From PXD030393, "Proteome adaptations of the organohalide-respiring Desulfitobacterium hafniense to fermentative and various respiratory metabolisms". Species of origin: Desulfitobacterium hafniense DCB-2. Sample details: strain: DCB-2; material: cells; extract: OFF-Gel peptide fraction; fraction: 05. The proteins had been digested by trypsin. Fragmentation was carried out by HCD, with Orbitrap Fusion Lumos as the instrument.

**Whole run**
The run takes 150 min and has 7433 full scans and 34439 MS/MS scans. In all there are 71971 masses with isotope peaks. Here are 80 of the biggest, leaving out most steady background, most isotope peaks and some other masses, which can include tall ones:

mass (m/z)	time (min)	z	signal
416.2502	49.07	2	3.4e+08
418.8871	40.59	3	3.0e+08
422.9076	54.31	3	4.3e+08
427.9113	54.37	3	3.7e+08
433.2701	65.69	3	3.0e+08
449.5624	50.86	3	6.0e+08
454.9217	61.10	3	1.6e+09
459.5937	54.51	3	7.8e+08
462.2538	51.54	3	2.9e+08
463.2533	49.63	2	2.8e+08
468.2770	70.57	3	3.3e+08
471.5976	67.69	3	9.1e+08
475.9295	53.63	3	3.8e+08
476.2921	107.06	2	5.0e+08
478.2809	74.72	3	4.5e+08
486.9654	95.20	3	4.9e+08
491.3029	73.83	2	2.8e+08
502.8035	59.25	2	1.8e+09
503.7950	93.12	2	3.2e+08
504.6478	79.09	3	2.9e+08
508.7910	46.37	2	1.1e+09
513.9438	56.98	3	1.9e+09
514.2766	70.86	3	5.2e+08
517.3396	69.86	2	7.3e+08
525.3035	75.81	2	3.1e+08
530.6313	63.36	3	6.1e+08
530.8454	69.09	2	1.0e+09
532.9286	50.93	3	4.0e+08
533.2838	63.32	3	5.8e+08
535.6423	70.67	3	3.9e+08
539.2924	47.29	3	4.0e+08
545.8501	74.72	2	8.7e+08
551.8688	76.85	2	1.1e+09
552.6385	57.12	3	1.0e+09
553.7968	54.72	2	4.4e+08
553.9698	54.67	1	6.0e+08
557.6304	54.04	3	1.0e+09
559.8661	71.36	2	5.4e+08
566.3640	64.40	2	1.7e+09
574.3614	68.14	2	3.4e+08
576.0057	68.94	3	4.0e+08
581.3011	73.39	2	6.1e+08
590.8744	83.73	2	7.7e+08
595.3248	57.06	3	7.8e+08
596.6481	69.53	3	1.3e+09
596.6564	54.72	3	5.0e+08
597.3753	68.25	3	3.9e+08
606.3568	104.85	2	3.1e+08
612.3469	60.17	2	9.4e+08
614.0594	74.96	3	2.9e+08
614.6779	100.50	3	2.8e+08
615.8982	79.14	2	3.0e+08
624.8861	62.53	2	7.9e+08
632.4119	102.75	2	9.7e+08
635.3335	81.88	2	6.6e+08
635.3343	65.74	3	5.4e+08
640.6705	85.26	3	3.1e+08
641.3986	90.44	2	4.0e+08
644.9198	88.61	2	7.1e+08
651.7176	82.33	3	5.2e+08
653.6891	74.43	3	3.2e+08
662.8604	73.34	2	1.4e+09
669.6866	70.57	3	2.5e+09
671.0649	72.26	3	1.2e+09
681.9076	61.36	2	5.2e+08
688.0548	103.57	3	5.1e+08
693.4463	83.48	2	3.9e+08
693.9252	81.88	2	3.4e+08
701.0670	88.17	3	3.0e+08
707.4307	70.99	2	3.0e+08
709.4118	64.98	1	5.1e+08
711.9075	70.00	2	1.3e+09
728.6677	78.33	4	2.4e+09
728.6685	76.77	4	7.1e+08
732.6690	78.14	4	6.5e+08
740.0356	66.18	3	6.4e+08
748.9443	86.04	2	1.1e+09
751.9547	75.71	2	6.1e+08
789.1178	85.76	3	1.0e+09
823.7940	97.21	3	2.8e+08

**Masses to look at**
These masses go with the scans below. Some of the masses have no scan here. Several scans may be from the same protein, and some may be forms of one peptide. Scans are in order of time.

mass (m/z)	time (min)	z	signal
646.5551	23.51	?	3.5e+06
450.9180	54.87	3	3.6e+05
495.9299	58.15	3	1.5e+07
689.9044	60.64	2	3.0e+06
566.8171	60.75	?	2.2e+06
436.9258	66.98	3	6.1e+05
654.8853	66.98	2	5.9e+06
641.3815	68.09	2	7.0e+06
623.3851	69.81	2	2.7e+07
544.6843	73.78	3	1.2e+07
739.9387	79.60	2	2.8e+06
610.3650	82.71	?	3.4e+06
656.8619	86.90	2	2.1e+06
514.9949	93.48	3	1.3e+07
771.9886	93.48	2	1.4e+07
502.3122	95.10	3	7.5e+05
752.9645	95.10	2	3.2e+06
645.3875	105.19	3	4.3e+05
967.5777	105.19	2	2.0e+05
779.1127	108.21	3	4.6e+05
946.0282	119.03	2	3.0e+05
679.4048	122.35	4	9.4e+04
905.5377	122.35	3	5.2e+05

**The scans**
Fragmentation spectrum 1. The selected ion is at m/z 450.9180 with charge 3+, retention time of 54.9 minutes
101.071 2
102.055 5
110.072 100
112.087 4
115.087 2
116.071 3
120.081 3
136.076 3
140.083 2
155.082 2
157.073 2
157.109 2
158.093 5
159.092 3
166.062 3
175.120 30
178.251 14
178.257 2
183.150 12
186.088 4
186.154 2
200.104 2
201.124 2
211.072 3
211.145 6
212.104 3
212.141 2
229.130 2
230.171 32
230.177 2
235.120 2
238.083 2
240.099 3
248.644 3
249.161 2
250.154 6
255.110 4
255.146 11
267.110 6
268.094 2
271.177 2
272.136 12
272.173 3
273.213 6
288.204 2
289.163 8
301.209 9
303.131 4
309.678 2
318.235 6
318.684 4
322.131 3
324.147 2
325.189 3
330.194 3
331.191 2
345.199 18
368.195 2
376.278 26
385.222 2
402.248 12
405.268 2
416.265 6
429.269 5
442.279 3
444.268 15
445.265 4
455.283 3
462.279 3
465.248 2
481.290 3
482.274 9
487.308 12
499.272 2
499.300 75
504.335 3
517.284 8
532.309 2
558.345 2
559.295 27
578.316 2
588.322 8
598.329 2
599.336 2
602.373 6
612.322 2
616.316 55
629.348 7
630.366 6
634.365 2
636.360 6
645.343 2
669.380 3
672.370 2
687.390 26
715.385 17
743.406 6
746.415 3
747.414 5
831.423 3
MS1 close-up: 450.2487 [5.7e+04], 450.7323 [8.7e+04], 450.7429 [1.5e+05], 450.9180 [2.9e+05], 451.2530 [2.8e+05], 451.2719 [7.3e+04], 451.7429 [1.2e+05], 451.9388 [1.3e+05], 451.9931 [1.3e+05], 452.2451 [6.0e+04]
Shortlist: {"(+229.16)-DVDGVHPINR": "near certain, 99%"}
Peak annotations:
mz,ion
110.072,H immonium
112.087,R-17 immonium
157.109,y1-18
158.093,y1-17
175.120,y1
183.150,int(PI-28)
211.145,int(PI)
230.171,tag ion
235.120,int(HP)
250.154,y4^2
272.136,y2-17
289.163,y2
318.684,y5^2
325.189,int(PIN)
345.199,b1
385.222,y3-17
402.248,y3
444.268,b2
481.290,y4-18
482.274,y4-17
499.300,y4
559.295,b3
588.322,a4
616.316,b4
636.360,y5
687.390,a5
715.385,b5

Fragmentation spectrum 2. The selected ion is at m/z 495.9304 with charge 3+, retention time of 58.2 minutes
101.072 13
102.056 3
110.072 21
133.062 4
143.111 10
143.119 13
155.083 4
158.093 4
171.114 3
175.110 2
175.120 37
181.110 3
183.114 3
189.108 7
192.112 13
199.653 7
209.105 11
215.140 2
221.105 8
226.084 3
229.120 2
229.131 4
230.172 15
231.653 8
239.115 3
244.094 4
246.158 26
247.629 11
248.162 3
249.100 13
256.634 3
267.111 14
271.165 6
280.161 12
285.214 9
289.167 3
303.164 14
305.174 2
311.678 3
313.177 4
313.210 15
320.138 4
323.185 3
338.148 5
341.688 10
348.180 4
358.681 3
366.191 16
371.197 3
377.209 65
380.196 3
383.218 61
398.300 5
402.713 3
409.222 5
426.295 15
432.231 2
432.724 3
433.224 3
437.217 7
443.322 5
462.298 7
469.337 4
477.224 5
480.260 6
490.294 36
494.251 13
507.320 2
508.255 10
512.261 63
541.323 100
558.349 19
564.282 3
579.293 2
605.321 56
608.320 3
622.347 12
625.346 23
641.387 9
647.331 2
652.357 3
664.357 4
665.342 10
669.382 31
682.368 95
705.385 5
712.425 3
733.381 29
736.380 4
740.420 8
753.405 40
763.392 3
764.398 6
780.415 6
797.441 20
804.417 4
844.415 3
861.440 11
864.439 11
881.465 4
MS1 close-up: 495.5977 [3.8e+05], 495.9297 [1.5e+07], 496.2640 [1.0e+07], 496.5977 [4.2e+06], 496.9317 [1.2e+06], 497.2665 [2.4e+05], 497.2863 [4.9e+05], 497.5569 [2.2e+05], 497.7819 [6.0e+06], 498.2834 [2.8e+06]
Shortlist: {"(+229.16)-M(+15.99)LDQAGLEHAR": "near certain, 99%"}
Peak annotations:
mz,ion
101.072,Q immonium
102.056,E immonium
110.072,H immonium
143.119,int(GL-28)
158.093,y1-17
171.114,int(GL)
175.120,y1
181.110,int(HA-28)
192.112,y3^2
209.105,int(HA)
229.120,int(LD)
229.131,y2-17
230.172,tag ion
239.115,int(EH-28)
244.094,int(DQ)
246.158,y2
247.629,y4-18^2
249.100,int(EH-18)
256.634,y4^2
267.111,int(EH)
313.177,y5^2
320.138,int(EHA-18)
338.148,int(EHA)
341.688,y6^2
366.191,y3-17
371.197,int(AGLE)
377.209,b1
380.196,int(LEH)
383.218,y3
426.295,b2-64
432.231,y8-18^2
432.724,y8-17^2
433.224,y8-17^2 M+1
437.217,int(GLEH)
462.298,a2
490.294,b2
494.251,y4-18
512.261,y4
541.323,b3-64
605.321,b3
608.320,y5-17
625.346,y5
647.331,b10-18^2
664.357,y6-18
665.342,y6-17
669.382,b4-64
682.368,y6
705.385,a4
733.381,b4
736.380,y7-17
740.420,b5-64
753.405,y7
797.441,b6-64
804.417,b5
844.415,b6-17
861.440,b6
864.439,y8-17
881.465,y8

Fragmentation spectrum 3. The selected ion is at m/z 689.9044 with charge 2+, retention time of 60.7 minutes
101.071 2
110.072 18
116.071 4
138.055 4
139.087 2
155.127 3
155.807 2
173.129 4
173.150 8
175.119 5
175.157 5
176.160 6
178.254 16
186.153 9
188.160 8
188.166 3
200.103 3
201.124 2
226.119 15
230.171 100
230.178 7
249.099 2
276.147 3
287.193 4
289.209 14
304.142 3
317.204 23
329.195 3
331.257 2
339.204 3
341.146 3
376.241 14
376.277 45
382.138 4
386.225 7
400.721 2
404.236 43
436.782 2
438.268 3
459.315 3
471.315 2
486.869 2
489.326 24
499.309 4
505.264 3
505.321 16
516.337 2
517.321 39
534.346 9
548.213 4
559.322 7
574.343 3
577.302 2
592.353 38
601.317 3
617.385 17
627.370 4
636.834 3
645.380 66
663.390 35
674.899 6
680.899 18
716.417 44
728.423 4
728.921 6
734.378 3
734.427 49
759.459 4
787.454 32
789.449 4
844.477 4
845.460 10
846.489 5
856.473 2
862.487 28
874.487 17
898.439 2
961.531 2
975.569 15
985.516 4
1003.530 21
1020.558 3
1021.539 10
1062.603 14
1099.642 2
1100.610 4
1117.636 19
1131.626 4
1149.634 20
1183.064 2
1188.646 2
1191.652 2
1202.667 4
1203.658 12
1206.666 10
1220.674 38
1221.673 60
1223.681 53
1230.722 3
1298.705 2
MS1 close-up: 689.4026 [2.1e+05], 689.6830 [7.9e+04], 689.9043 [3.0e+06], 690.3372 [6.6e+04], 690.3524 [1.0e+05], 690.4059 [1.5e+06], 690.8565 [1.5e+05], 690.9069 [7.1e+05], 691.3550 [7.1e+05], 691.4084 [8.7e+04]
Shortlist: {"(+229.16)-SSLQAASEK(+229.16)": "near certain, 99%"}
Peak annotations:
mz,ion
101.071,Q immonium
173.129,int(SL-28)
200.103,int(QA)
201.124,int(SL)
230.171,tag ion
289.209,a1
317.204,b1
376.241,a2
376.277,y1
386.225,b2-18
404.236,b2
489.326,a3
499.309,b3-18
505.321,y2
517.321,b3
574.343,y3-18
592.353,y3
617.385,a4
627.370,b4-18
645.380,b4
663.390,y4
680.899,precursor-18^2
716.417,b5
734.427,y5
759.459,a6
787.454,b6
844.477,y6-18
845.460,y6-17
846.489,a7
856.473,b7-18
862.487,y6
874.487,b7
975.569,y7
985.516,b8-18
1003.530,b8
1062.603,y8

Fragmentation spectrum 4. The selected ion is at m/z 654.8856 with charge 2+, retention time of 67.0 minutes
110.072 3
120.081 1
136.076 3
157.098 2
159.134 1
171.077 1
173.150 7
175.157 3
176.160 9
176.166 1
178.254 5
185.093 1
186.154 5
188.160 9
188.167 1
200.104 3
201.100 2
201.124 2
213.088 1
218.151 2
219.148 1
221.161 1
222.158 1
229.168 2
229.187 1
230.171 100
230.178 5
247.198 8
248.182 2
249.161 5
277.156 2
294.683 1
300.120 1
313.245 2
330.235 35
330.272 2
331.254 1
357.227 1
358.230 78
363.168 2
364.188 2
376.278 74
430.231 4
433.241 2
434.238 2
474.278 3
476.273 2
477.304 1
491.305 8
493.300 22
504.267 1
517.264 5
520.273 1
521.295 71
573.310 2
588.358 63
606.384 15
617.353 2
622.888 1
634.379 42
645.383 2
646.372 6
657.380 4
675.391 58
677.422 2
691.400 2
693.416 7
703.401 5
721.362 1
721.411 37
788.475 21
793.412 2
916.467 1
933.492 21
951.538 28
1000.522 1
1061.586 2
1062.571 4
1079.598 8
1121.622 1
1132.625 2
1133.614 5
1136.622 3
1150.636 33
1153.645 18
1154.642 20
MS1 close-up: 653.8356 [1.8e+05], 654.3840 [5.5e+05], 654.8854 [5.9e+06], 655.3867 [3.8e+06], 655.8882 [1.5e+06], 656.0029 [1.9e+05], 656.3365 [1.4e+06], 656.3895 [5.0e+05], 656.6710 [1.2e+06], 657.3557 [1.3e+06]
Shortlist: {"(+229.16)-QYISPDK(+229.16)": "near certain, 99%"}
Peak annotations:
mz,ion
136.076,Y immonium
157.098,int(SP-28)
185.093,int(SP)
201.124,int(IS)
213.088,int(PD)
230.171,tag ion
249.161,int(YI-28)
277.156,int(YI)
300.120,int(SPD)
330.235,a1
358.230,b1
364.188,int(YIS)
376.278,y1
474.278,y2-17
476.273,y6^2
491.305,y2
493.300,a2
504.267,b2-17
521.295,b2
588.358,y3
606.384,a3
617.353,b3-17
634.379,b3
646.372,precursor-17^2
657.380,y4-18
675.391,y4
693.416,a4
703.401,b4-18
721.411,b4
788.475,y5
916.467,b6-17
933.492,b6
951.538,y6

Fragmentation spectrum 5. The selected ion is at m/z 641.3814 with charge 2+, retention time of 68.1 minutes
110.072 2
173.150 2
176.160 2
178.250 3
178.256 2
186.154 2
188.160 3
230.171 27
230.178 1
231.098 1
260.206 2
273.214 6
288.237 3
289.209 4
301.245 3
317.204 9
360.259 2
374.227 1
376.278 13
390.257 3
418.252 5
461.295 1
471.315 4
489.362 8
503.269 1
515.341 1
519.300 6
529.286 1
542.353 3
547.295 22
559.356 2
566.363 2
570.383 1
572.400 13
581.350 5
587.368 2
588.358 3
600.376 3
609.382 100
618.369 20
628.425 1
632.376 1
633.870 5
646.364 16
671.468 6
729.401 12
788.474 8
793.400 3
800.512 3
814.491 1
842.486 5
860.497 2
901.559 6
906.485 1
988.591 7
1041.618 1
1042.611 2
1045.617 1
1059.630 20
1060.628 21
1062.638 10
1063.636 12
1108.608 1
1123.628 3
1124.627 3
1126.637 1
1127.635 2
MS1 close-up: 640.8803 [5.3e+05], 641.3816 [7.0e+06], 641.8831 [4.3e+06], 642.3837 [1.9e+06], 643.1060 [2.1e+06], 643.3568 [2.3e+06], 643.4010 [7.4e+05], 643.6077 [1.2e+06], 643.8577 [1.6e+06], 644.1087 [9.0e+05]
Shortlist: {"(+229.16)-STEVM(+15.99)IK(+229.16)": "near certain, 99%"}
Peak annotations:
mz,ion
230.171,tag ion
289.209,a1
317.204,b1
376.278,y1
390.257,a2
418.252,b2
489.362,y2
519.300,a3
529.286,b3-18
547.295,b3
572.400,y3-64
609.382,precursor-64^2
618.369,a4
632.376,precursor-18^2
646.364,b4
671.468,y4-64
729.401,b5-64
793.400,b5
800.512,y5-64
842.486,b6-64
901.559,y6-64
906.485,b6

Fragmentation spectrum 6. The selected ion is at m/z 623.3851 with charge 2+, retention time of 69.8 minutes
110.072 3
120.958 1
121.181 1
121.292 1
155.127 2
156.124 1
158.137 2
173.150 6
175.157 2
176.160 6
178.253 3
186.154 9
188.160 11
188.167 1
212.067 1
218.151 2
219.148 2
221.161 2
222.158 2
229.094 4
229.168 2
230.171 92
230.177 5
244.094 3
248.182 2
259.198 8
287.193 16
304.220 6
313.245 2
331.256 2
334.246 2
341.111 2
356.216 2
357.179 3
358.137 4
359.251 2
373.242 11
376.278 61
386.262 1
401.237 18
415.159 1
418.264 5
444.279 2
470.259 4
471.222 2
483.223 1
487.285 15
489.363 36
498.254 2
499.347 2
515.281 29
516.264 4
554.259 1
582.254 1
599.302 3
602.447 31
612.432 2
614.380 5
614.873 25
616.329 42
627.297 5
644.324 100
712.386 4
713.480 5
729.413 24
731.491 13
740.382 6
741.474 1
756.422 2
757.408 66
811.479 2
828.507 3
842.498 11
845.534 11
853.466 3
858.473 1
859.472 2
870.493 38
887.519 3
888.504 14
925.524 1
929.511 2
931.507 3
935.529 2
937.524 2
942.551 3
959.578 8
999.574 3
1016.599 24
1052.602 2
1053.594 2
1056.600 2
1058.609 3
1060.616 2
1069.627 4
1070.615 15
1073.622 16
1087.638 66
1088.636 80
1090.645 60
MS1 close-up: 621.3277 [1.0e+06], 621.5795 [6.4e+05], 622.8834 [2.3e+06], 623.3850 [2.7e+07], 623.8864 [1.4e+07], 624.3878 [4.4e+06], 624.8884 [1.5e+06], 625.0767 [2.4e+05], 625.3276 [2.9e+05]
Shortlist: {"(+229.16)-GNNELLK(+229.16)": "near certain, 99%"}
Peak annotations:
mz,ion
229.094,int(NN)
230.171,tag ion
244.094,int(NE)
259.198,a1
287.193,b1
357.179,int(NEL)
358.137,int(NNE)
359.251,y1-17
373.242,a2
376.278,y1
401.237,b2
471.222,int(NNEL)
487.285,a3
489.363,y2
498.254,b3-17
515.281,b3
602.447,y3
614.380,precursor-18^2
614.873,precursor-17^2
616.329,a4
627.297,b4-17
644.324,b4
713.480,y4-18
729.413,a5
731.491,y4
740.382,b5-17
757.408,b5
828.507,y5-17
842.498,a6
845.534,y5
853.466,b6-17
870.493,b6
942.551,y6-17
959.578,y6

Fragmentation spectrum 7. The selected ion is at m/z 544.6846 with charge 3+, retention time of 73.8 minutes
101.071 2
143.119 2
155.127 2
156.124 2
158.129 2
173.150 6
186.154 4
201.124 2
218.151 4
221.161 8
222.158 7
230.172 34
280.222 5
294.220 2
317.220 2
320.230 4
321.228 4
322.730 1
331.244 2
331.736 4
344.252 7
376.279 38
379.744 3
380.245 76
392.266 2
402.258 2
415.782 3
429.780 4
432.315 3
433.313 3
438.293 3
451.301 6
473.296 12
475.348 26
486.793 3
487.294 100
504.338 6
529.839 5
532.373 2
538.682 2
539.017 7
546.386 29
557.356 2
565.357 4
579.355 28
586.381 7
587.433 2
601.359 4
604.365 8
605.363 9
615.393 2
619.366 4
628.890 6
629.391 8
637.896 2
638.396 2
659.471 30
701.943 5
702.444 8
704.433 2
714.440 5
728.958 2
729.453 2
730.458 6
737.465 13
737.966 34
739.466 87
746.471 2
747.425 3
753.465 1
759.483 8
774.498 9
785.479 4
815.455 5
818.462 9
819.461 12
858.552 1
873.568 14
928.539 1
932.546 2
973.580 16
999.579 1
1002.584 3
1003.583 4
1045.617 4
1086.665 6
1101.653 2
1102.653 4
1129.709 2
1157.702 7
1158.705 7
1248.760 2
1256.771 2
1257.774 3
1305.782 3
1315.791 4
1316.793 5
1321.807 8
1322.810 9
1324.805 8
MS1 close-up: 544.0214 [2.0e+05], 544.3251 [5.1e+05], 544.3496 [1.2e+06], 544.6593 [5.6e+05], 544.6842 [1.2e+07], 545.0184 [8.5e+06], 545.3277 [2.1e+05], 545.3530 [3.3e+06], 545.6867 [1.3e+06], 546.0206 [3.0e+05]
Shortlist: {"(+229.16)-K(+229.16)GDVDLAVK(+229.16)": "near certain, 99%"}
Peak annotations:
mz,ion
230.172,tag ion
294.220,b1^2
322.730,b2^2
376.279,y1
380.245,b3^2
429.780,b4^2
475.348,y2
487.294,b5^2
538.682,precursor-18^3
546.386,y3
579.355,b7^2
587.433,b1
628.890,b8^2
629.391,b8^2 M+1
659.471,y4
759.483,b3
774.498,y5
858.552,b4
873.568,y6
973.580,b5
1045.617,y8
1086.665,b6
1129.709,a7
1157.702,b7
1158.705,b7 M+1
1256.771,b8
1257.774,b8 M+1

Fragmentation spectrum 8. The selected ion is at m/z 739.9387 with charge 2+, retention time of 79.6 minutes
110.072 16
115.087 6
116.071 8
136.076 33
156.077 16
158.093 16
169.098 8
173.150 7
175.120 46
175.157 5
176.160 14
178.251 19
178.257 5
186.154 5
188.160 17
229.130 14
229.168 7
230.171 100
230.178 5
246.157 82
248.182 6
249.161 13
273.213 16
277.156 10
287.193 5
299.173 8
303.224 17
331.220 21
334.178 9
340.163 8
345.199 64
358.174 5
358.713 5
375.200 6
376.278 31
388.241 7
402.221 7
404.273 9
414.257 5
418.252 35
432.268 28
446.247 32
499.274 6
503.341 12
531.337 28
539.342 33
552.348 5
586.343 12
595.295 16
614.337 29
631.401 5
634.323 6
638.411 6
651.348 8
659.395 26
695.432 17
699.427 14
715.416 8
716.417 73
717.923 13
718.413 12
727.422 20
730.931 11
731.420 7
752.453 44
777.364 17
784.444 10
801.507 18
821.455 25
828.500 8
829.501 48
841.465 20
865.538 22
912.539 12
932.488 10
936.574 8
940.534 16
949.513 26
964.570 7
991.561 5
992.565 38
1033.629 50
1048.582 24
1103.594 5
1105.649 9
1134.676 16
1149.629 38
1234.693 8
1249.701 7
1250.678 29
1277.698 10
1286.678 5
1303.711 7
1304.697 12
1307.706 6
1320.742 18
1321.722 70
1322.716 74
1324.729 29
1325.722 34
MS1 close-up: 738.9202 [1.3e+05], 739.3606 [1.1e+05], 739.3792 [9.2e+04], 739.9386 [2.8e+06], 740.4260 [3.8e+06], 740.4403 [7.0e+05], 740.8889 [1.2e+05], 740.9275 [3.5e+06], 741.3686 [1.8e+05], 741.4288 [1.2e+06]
Shortlist: {"(+229.16)-DTPALGGVYK(+229.16)": "near certain, 99%"}
Peak annotations:
mz,ion
136.076,Y immonium
230.171,tag ion
299.173,int(ALGG)
345.199,b1
376.278,y1
418.252,a2
446.247,b2
539.342,y2
586.343,a4
614.337,b4
638.411,y3
695.432,y4
699.427,a5
727.422,b5
730.931,precursor-18^2
731.420,precursor-17^2
752.453,y5
784.444,b6
841.465,b7
865.538,y6
912.539,a8
936.574,y7
940.534,b8
1033.629,y8
1103.594,b9
1134.676,y9
Further peaks fit a co-eluting peptide: (+229.16)-TTVQGIYIEAR/2 at m/z 740.43, with y1 175.120, y2 246.157, y3 375.200, b2 432.268, b3 531.337, y5 651.348, b4 659.395, b5 716.417, y7 821.455, b6 829.501, y8 949.513, b7 992.565, y9 1048.582, b8 1105.649, y10 1149.629, b9 1234.693

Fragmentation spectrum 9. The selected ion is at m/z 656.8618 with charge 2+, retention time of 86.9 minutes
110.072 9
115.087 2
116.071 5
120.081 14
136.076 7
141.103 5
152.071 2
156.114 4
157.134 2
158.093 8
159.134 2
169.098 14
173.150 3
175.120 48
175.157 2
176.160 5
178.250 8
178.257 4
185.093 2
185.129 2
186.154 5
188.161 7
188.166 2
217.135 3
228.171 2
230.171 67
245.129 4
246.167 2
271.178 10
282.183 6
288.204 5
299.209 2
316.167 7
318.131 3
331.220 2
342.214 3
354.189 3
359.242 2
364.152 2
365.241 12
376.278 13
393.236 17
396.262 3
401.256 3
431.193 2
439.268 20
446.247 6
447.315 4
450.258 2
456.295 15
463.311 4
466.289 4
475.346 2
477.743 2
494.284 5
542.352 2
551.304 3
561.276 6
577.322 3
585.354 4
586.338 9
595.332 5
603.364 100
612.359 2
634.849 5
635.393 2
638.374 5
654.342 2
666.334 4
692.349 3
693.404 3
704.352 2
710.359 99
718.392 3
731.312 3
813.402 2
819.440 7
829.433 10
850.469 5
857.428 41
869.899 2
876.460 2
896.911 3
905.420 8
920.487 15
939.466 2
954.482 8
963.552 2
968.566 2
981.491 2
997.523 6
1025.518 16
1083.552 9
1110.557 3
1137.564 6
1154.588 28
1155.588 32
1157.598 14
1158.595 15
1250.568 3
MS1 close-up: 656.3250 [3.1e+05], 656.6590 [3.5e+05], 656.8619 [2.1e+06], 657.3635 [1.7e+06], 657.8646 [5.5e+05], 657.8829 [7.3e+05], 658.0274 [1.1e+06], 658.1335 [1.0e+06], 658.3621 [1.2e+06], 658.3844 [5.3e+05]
Shortlist: {"(+229.16)-YTTDFPALR": "near certain, 99%"}
Peak annotations:
mz,ion
120.081,F immonium
136.076,Y immonium
141.103,int(PA-28)
157.134,int(AL-28)
158.093,y1-17
169.098,int(PA)
175.120,y1
185.129,int(AL)
217.135,int(FP-28)
230.171,tag ion
245.129,int(FP)
271.178,y2-17
282.183,int(PAL)
288.204,y2
316.167,int(FPA)
318.131,int(TTD)
342.214,y3-17
359.242,y3
364.152,int(TDF)
365.241,a1
393.236,b1
431.193,int(DFPA)
439.268,y4-17
456.295,y4
466.289,a2
494.284,b2
577.322,b3-18
586.338,y5-17
595.332,b3
603.364,y5
692.349,b4-18
710.359,b4
718.392,y6
819.440,y7
829.433,a5
857.428,b5
920.487,y8
954.482,b6
997.523,a7
1025.518,b7

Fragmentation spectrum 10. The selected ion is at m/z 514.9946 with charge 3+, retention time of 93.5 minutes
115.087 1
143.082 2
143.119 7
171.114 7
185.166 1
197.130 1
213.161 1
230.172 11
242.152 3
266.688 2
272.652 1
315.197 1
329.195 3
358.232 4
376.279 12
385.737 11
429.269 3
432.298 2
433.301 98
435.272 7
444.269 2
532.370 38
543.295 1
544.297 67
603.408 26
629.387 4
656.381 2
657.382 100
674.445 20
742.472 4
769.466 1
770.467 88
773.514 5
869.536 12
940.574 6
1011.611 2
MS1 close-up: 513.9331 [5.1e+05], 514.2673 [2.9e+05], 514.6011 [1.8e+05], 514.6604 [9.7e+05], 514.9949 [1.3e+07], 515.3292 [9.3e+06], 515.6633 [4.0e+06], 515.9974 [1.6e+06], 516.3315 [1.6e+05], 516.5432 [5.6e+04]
Shortlist: {"(+229.16)-QADIIVAAVGK(+229.16)": "near certain, 99%"}
Peak annotations:
mz,ion
115.087,int(AA-28)
143.082,int(AA)
143.119,int(VA-28)
171.114,int(VA)
185.166,int(IV-28)
213.161,int(IV)
230.172,tag ion
242.152,int(VAA)
266.688,y3^2
358.232,b1
376.279,y1
429.269,b2
433.301,y2
532.370,y3
544.297,b3
603.408,y4
629.387,a4
657.382,b4
674.445,y5
742.472,a5
770.467,b5
773.514,y6
869.536,b6
940.574,b7
1011.611,b8

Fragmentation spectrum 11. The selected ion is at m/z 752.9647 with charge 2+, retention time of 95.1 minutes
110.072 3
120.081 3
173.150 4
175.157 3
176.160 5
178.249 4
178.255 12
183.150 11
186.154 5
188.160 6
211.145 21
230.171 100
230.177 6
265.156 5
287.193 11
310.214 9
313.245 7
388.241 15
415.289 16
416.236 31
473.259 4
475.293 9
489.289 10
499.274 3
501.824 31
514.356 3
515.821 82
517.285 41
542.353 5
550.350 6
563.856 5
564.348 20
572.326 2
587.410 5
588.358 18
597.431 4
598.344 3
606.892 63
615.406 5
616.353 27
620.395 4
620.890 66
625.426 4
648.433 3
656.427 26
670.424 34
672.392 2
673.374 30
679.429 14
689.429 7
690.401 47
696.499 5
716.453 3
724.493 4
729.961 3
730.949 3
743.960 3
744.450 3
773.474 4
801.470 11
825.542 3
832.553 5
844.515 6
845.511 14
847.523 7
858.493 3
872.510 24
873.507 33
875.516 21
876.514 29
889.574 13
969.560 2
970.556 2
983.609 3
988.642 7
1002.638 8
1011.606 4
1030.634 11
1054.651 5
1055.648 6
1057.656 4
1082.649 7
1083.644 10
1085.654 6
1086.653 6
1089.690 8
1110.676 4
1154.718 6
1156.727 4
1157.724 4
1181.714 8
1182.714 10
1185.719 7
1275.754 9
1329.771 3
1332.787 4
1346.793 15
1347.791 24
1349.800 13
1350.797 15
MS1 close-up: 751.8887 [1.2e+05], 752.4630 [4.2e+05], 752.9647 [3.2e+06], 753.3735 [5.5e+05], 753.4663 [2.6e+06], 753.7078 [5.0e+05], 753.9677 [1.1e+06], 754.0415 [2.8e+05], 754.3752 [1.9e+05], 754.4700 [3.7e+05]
Shortlist: {"(+229.16)-GETVGK(+229.16)PLVF": "near certain, 99%"}
Peak annotations:
mz,ion
120.081,F immonium
230.171,tag ion
265.156,y2
287.193,b1
310.214,int(PLV)
388.241,a2
416.236,b2
475.293,y4
489.289,a3
499.274,b3-18
514.356,int(VGK(+229.16))
515.821,b6^2
517.285,b3
564.348,b7^2
588.358,a4
598.344,b4-18
615.406,int(TVGK(+229.16))
616.353,b4
620.890,b8^2
625.426,int(GK(+229.16)PL)
670.424,b9^2
673.374,b5
743.960,precursor-18^2
744.450,precursor-17^2
832.553,y5
889.574,y6
988.642,y7
1002.638,a6
1030.634,b6
1089.690,y8

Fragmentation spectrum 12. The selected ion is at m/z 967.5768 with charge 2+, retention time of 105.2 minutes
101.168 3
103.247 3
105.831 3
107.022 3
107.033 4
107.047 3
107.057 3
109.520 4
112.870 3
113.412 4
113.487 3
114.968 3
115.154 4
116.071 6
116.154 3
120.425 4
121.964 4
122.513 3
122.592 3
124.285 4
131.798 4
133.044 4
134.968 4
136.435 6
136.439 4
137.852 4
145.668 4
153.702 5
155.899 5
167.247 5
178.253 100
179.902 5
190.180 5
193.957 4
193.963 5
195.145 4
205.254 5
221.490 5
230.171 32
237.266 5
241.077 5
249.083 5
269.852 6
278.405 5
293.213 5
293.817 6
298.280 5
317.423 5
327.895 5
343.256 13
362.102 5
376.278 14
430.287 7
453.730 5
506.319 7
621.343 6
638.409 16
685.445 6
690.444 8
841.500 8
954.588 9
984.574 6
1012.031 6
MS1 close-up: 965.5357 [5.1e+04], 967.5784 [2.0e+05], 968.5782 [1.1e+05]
Shortlist: {"(+229.16)-ISSPVQLVAGDYVK(+229.16)": "very likely, 90%"}
Peak annotations:
mz,ion
230.171,tag ion
343.256,b1
376.278,y1
430.287,b2
638.409,y3
841.500,b6
954.588,b7

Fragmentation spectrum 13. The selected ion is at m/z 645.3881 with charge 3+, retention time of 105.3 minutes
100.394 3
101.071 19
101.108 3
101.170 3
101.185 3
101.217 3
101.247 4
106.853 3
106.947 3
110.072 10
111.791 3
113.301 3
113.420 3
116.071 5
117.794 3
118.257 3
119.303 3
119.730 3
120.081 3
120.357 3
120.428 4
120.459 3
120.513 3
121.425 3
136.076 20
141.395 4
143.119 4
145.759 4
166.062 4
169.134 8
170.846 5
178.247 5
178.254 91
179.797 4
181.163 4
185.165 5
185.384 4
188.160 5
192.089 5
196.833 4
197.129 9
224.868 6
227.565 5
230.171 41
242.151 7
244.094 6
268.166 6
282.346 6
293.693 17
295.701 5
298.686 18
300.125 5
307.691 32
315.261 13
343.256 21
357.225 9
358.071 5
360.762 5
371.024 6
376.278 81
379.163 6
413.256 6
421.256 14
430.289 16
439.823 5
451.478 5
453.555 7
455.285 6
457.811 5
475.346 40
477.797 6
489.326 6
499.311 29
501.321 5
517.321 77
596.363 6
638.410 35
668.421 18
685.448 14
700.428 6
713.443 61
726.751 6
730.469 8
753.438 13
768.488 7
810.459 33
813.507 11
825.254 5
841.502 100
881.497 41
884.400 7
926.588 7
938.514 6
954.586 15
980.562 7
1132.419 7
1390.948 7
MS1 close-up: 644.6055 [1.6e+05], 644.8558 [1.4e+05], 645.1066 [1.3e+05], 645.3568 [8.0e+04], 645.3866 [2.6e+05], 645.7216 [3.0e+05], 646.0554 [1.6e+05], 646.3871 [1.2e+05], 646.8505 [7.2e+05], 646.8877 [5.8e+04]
Same neutral mass as scan 12, at another charge and at about the same time. Recurring here: scan 12's b1, b2, b6, b7, y1 and y3.
Shortlist: {"(+229.16)-ISSPVQLVAGDYVK(+229.16)": "near certain, 99%"}
Peak annotations:
mz,ion
101.071,Q immonium
136.076,Y immonium
169.134,int(PV-28)
197.129,int(PV)
230.171,tag ion
242.151,int(QL)
244.094,int(AGD)
315.261,a1
343.256,b1
376.278,y1
430.289,b2
475.346,y2
489.326,a3
499.311,b3-18
517.321,b3
596.363,b4-18
638.410,y3
685.448,a5
713.443,b5
753.438,y4
810.459,y5
813.507,a6
841.502,b6
881.497,y6
926.588,a7
954.586,b7
980.562,y7

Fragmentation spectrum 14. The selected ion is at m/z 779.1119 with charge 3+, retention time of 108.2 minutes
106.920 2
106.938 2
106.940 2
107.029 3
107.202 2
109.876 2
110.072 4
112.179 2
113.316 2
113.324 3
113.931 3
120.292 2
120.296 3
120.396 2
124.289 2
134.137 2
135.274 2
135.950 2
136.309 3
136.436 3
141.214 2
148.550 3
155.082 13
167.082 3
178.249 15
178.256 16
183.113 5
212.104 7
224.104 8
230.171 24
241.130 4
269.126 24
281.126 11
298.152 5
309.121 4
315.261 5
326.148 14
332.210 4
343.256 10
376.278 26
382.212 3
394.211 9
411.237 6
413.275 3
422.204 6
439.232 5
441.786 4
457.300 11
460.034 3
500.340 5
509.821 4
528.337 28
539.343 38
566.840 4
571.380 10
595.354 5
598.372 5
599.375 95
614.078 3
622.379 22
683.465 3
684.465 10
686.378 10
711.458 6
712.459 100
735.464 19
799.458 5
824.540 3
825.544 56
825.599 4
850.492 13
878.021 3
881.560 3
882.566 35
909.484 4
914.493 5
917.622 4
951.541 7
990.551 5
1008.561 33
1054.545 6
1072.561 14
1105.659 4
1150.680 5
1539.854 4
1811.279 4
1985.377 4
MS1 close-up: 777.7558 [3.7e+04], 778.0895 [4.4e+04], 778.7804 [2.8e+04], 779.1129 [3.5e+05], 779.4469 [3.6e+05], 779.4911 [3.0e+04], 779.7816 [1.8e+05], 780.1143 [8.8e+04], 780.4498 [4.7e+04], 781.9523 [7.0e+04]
Shortlist: {"(+229.16)-LNAAIIGPGNIGTDLM(+15.99)YK(+229.16)": "near certain, 99%"}
Peak annotations:
mz,ion
155.082,int(GP)
212.104,int(GPG)
230.171,tag ion
269.126,int(PGN)
315.261,a1
326.148,int(GPGN)
343.256,b1
376.278,y1
382.212,int(PGNI)
439.232,int(PGNIG)
457.300,b2
500.340,a3
528.337,b3
539.343,y2
571.380,a4
599.375,b4
622.379,y3-64
684.465,a5
686.378,y3
712.459,b5
735.464,y4-64
799.458,y4
825.544,b6
850.492,y5-64
882.566,b7
914.493,y5
951.541,y6-64
1008.561,y7-64
1054.545,y7-18
1072.561,y7
1150.680,b10

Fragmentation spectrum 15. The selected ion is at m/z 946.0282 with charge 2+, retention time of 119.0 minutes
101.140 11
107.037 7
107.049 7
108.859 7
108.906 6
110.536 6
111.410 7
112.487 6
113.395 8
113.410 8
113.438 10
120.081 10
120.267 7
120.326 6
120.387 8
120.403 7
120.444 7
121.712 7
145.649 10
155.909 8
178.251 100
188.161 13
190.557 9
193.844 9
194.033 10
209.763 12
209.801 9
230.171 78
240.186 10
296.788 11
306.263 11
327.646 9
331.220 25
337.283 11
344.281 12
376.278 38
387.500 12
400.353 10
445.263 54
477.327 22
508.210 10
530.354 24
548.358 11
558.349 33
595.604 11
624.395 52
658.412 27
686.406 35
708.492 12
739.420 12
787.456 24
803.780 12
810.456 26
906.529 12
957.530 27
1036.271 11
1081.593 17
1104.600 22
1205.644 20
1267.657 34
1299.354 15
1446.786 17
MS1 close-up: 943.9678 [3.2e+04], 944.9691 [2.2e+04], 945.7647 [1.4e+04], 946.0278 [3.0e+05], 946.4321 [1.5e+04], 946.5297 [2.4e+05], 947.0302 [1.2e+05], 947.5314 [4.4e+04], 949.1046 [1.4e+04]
Shortlist: {"(+229.16)-TNLQTFFADFTK(+229.16)": "near certain, 99%"}
Peak annotations:
mz,ion
120.081,F immonium
230.171,tag ion
331.220,b1
376.278,y1
445.263,b2
477.327,y2
530.354,a3
558.349,b3
624.395,y3
658.412,a4
686.406,b4
739.420,y4
787.456,b5
810.456,y5
957.530,y6
1081.593,b7
1104.600,y7
1205.644,y8
1267.657,b9
1446.786,y10

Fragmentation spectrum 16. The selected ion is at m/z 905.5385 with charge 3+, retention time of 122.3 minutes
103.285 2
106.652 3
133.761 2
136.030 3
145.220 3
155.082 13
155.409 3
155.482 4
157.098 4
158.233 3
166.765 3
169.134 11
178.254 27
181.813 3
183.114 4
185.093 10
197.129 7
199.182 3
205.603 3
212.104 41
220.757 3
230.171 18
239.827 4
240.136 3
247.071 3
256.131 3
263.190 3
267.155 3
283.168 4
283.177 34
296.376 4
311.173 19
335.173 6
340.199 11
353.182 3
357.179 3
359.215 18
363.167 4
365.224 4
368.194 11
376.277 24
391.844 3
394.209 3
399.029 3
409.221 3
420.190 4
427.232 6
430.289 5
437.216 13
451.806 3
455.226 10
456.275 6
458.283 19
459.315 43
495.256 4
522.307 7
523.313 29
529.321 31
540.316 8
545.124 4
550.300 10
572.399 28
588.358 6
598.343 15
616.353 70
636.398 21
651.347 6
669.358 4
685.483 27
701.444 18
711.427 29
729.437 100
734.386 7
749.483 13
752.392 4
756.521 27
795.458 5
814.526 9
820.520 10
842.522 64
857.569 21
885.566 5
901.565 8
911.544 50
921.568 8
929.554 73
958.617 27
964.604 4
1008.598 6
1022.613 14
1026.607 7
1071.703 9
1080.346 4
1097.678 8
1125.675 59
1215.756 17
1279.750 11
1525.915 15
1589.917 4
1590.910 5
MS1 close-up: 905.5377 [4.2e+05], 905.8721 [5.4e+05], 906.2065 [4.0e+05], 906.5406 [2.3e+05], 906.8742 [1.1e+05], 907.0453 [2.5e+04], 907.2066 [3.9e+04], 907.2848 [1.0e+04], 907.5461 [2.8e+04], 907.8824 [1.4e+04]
Shortlist: {"(+229.16)-EVASLISPVPGGVGSLTTALIM(+15.99)K(+229.16)": "near certain, 99%"}
Peak annotations:
mz,ion
155.082,int(PG)
157.098,int(GV)
169.134,int(PV-28)
185.093,int(SP)
197.129,int(PV)
212.104,int(PGG)
230.171,tag ion
311.173,int(VPGG)
359.215,b1
368.194,int(PGGVG)
376.277,y1
430.289,a2
455.226,int(PGGVGS)
458.283,b2
459.315,y2-64
523.313,y2
529.321,b3
572.399,y3-64
588.358,a4
598.343,b4-18
616.353,b4
636.398,y3
685.483,y4-64
701.444,a5
711.427,b5-18
729.437,b5
749.483,y4
756.521,y5-64
795.458,y14^2
814.526,a6
820.520,y5
842.522,b6
857.569,y6-64
901.565,a7
911.544,b7-18
921.568,y6
929.554,b7
958.617,y7-64
1008.598,b8-18
1022.613,y7
1026.607,b8
1071.703,y8-64
1097.678,a9
1125.675,b9
1215.756,y10-64
1279.750,b11
1525.915,y14-64
1589.917,y14
1590.910,y14 M+1

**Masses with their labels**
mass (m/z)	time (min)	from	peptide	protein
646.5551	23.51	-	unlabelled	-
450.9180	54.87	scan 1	(+229.16)-DVDGVHPINR	folD2
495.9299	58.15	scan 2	(+229.16)-M(+15.99)LDQAGLEHAR	Nicotinate phosphoribosyltransferase (B8FWX4)
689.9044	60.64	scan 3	(+229.16)-SSLQAASEK(+229.16)	Putative cell wall binding repeat 2-containing protein (B8FWI5)
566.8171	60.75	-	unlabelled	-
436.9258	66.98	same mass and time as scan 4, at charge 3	(+229.16)-QYISPDK(+229.16)	Haloacid dehalogenase domain protein hydrolase (B8G044)
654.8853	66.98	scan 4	(+229.16)-QYISPDK(+229.16)	Haloacid dehalogenase domain protein hydrolase (B8G044)
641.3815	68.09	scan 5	(+229.16)-STEVM(+15.99)IK(+229.16)	Haloacid dehalogenase domain protein hydrolase (B8G044)
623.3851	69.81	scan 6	(+229.16)-GNNELLK(+229.16)	nuoC
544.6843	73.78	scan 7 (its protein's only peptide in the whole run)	(+229.16)-K(+229.16)GDVDLAVK(+229.16)	Peptide-binding protein (B8G0Q3) (rests on one peptide)
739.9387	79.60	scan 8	(+229.16)-DTPALGGVYK(+229.16)	Nicotinate phosphoribosyltransferase (B8FWX4)
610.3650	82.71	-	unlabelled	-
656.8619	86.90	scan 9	(+229.16)-YTTDFPALR	Haloacid dehalogenase domain protein hydrolase (B8G044)
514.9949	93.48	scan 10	(+229.16)-QADIIVAAVGK(+229.16)	folD2
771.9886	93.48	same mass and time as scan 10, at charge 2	(+229.16)-QADIIVAAVGK(+229.16)	folD2
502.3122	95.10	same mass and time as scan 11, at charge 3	(+229.16)-GETVGK(+229.16)PLVF	folD2
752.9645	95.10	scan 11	(+229.16)-GETVGK(+229.16)PLVF	folD2
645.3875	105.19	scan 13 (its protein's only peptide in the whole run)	(+229.16)-ISSPVQLVAGDYVK(+229.16)	FHA domain containing protein (B8FS76) (rests on one peptide)
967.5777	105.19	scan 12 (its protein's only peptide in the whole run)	(+229.16)-ISSPVQLVAGDYVK(+229.16)	FHA domain containing protein (B8FS76) (rests on one peptide)
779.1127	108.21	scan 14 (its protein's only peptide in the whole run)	(+229.16)-LNAAIIGPGNIGTDLM(+15.99)YK(+229.16)	Dhaf_1244 (rests on one peptide)
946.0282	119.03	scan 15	(+229.16)-TNLQTFFADFTK(+229.16)	Haloacid dehalogenase domain protein hydrolase (B8G044)
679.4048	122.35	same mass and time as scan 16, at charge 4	(+229.16)-EVASLISPVPGGVGSLTTALIM(+15.99)K(+229.16)	folD2
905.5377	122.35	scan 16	(+229.16)-EVASLISPVPGGVGSLTTALIM(+15.99)K(+229.16)	folD2

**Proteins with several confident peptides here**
- Scans 1, 10, 11 and 16: 4 peptides of Bifunctional protein FolD 2 (folD2, Q24UZ7). These scans cover residues 117-126, 166-175, 200-210 and 248-270 of its 284 residues.
- Scans 2 and 8: 2 peptides of Nicotinate phosphoribosyltransferase (Dhaf_0797, B8FWX4). These scans cover residues 274-284 and 320-329 of its 485 residues.
- Scans 4, 5, 9 and 15: 4 peptides of Haloacid dehalogenase domain protein hydrolase (Dhaf_3082, B8G044). These scans cover residues 35-41, 49-55, 62-73 and 90-98 of its 231 residues.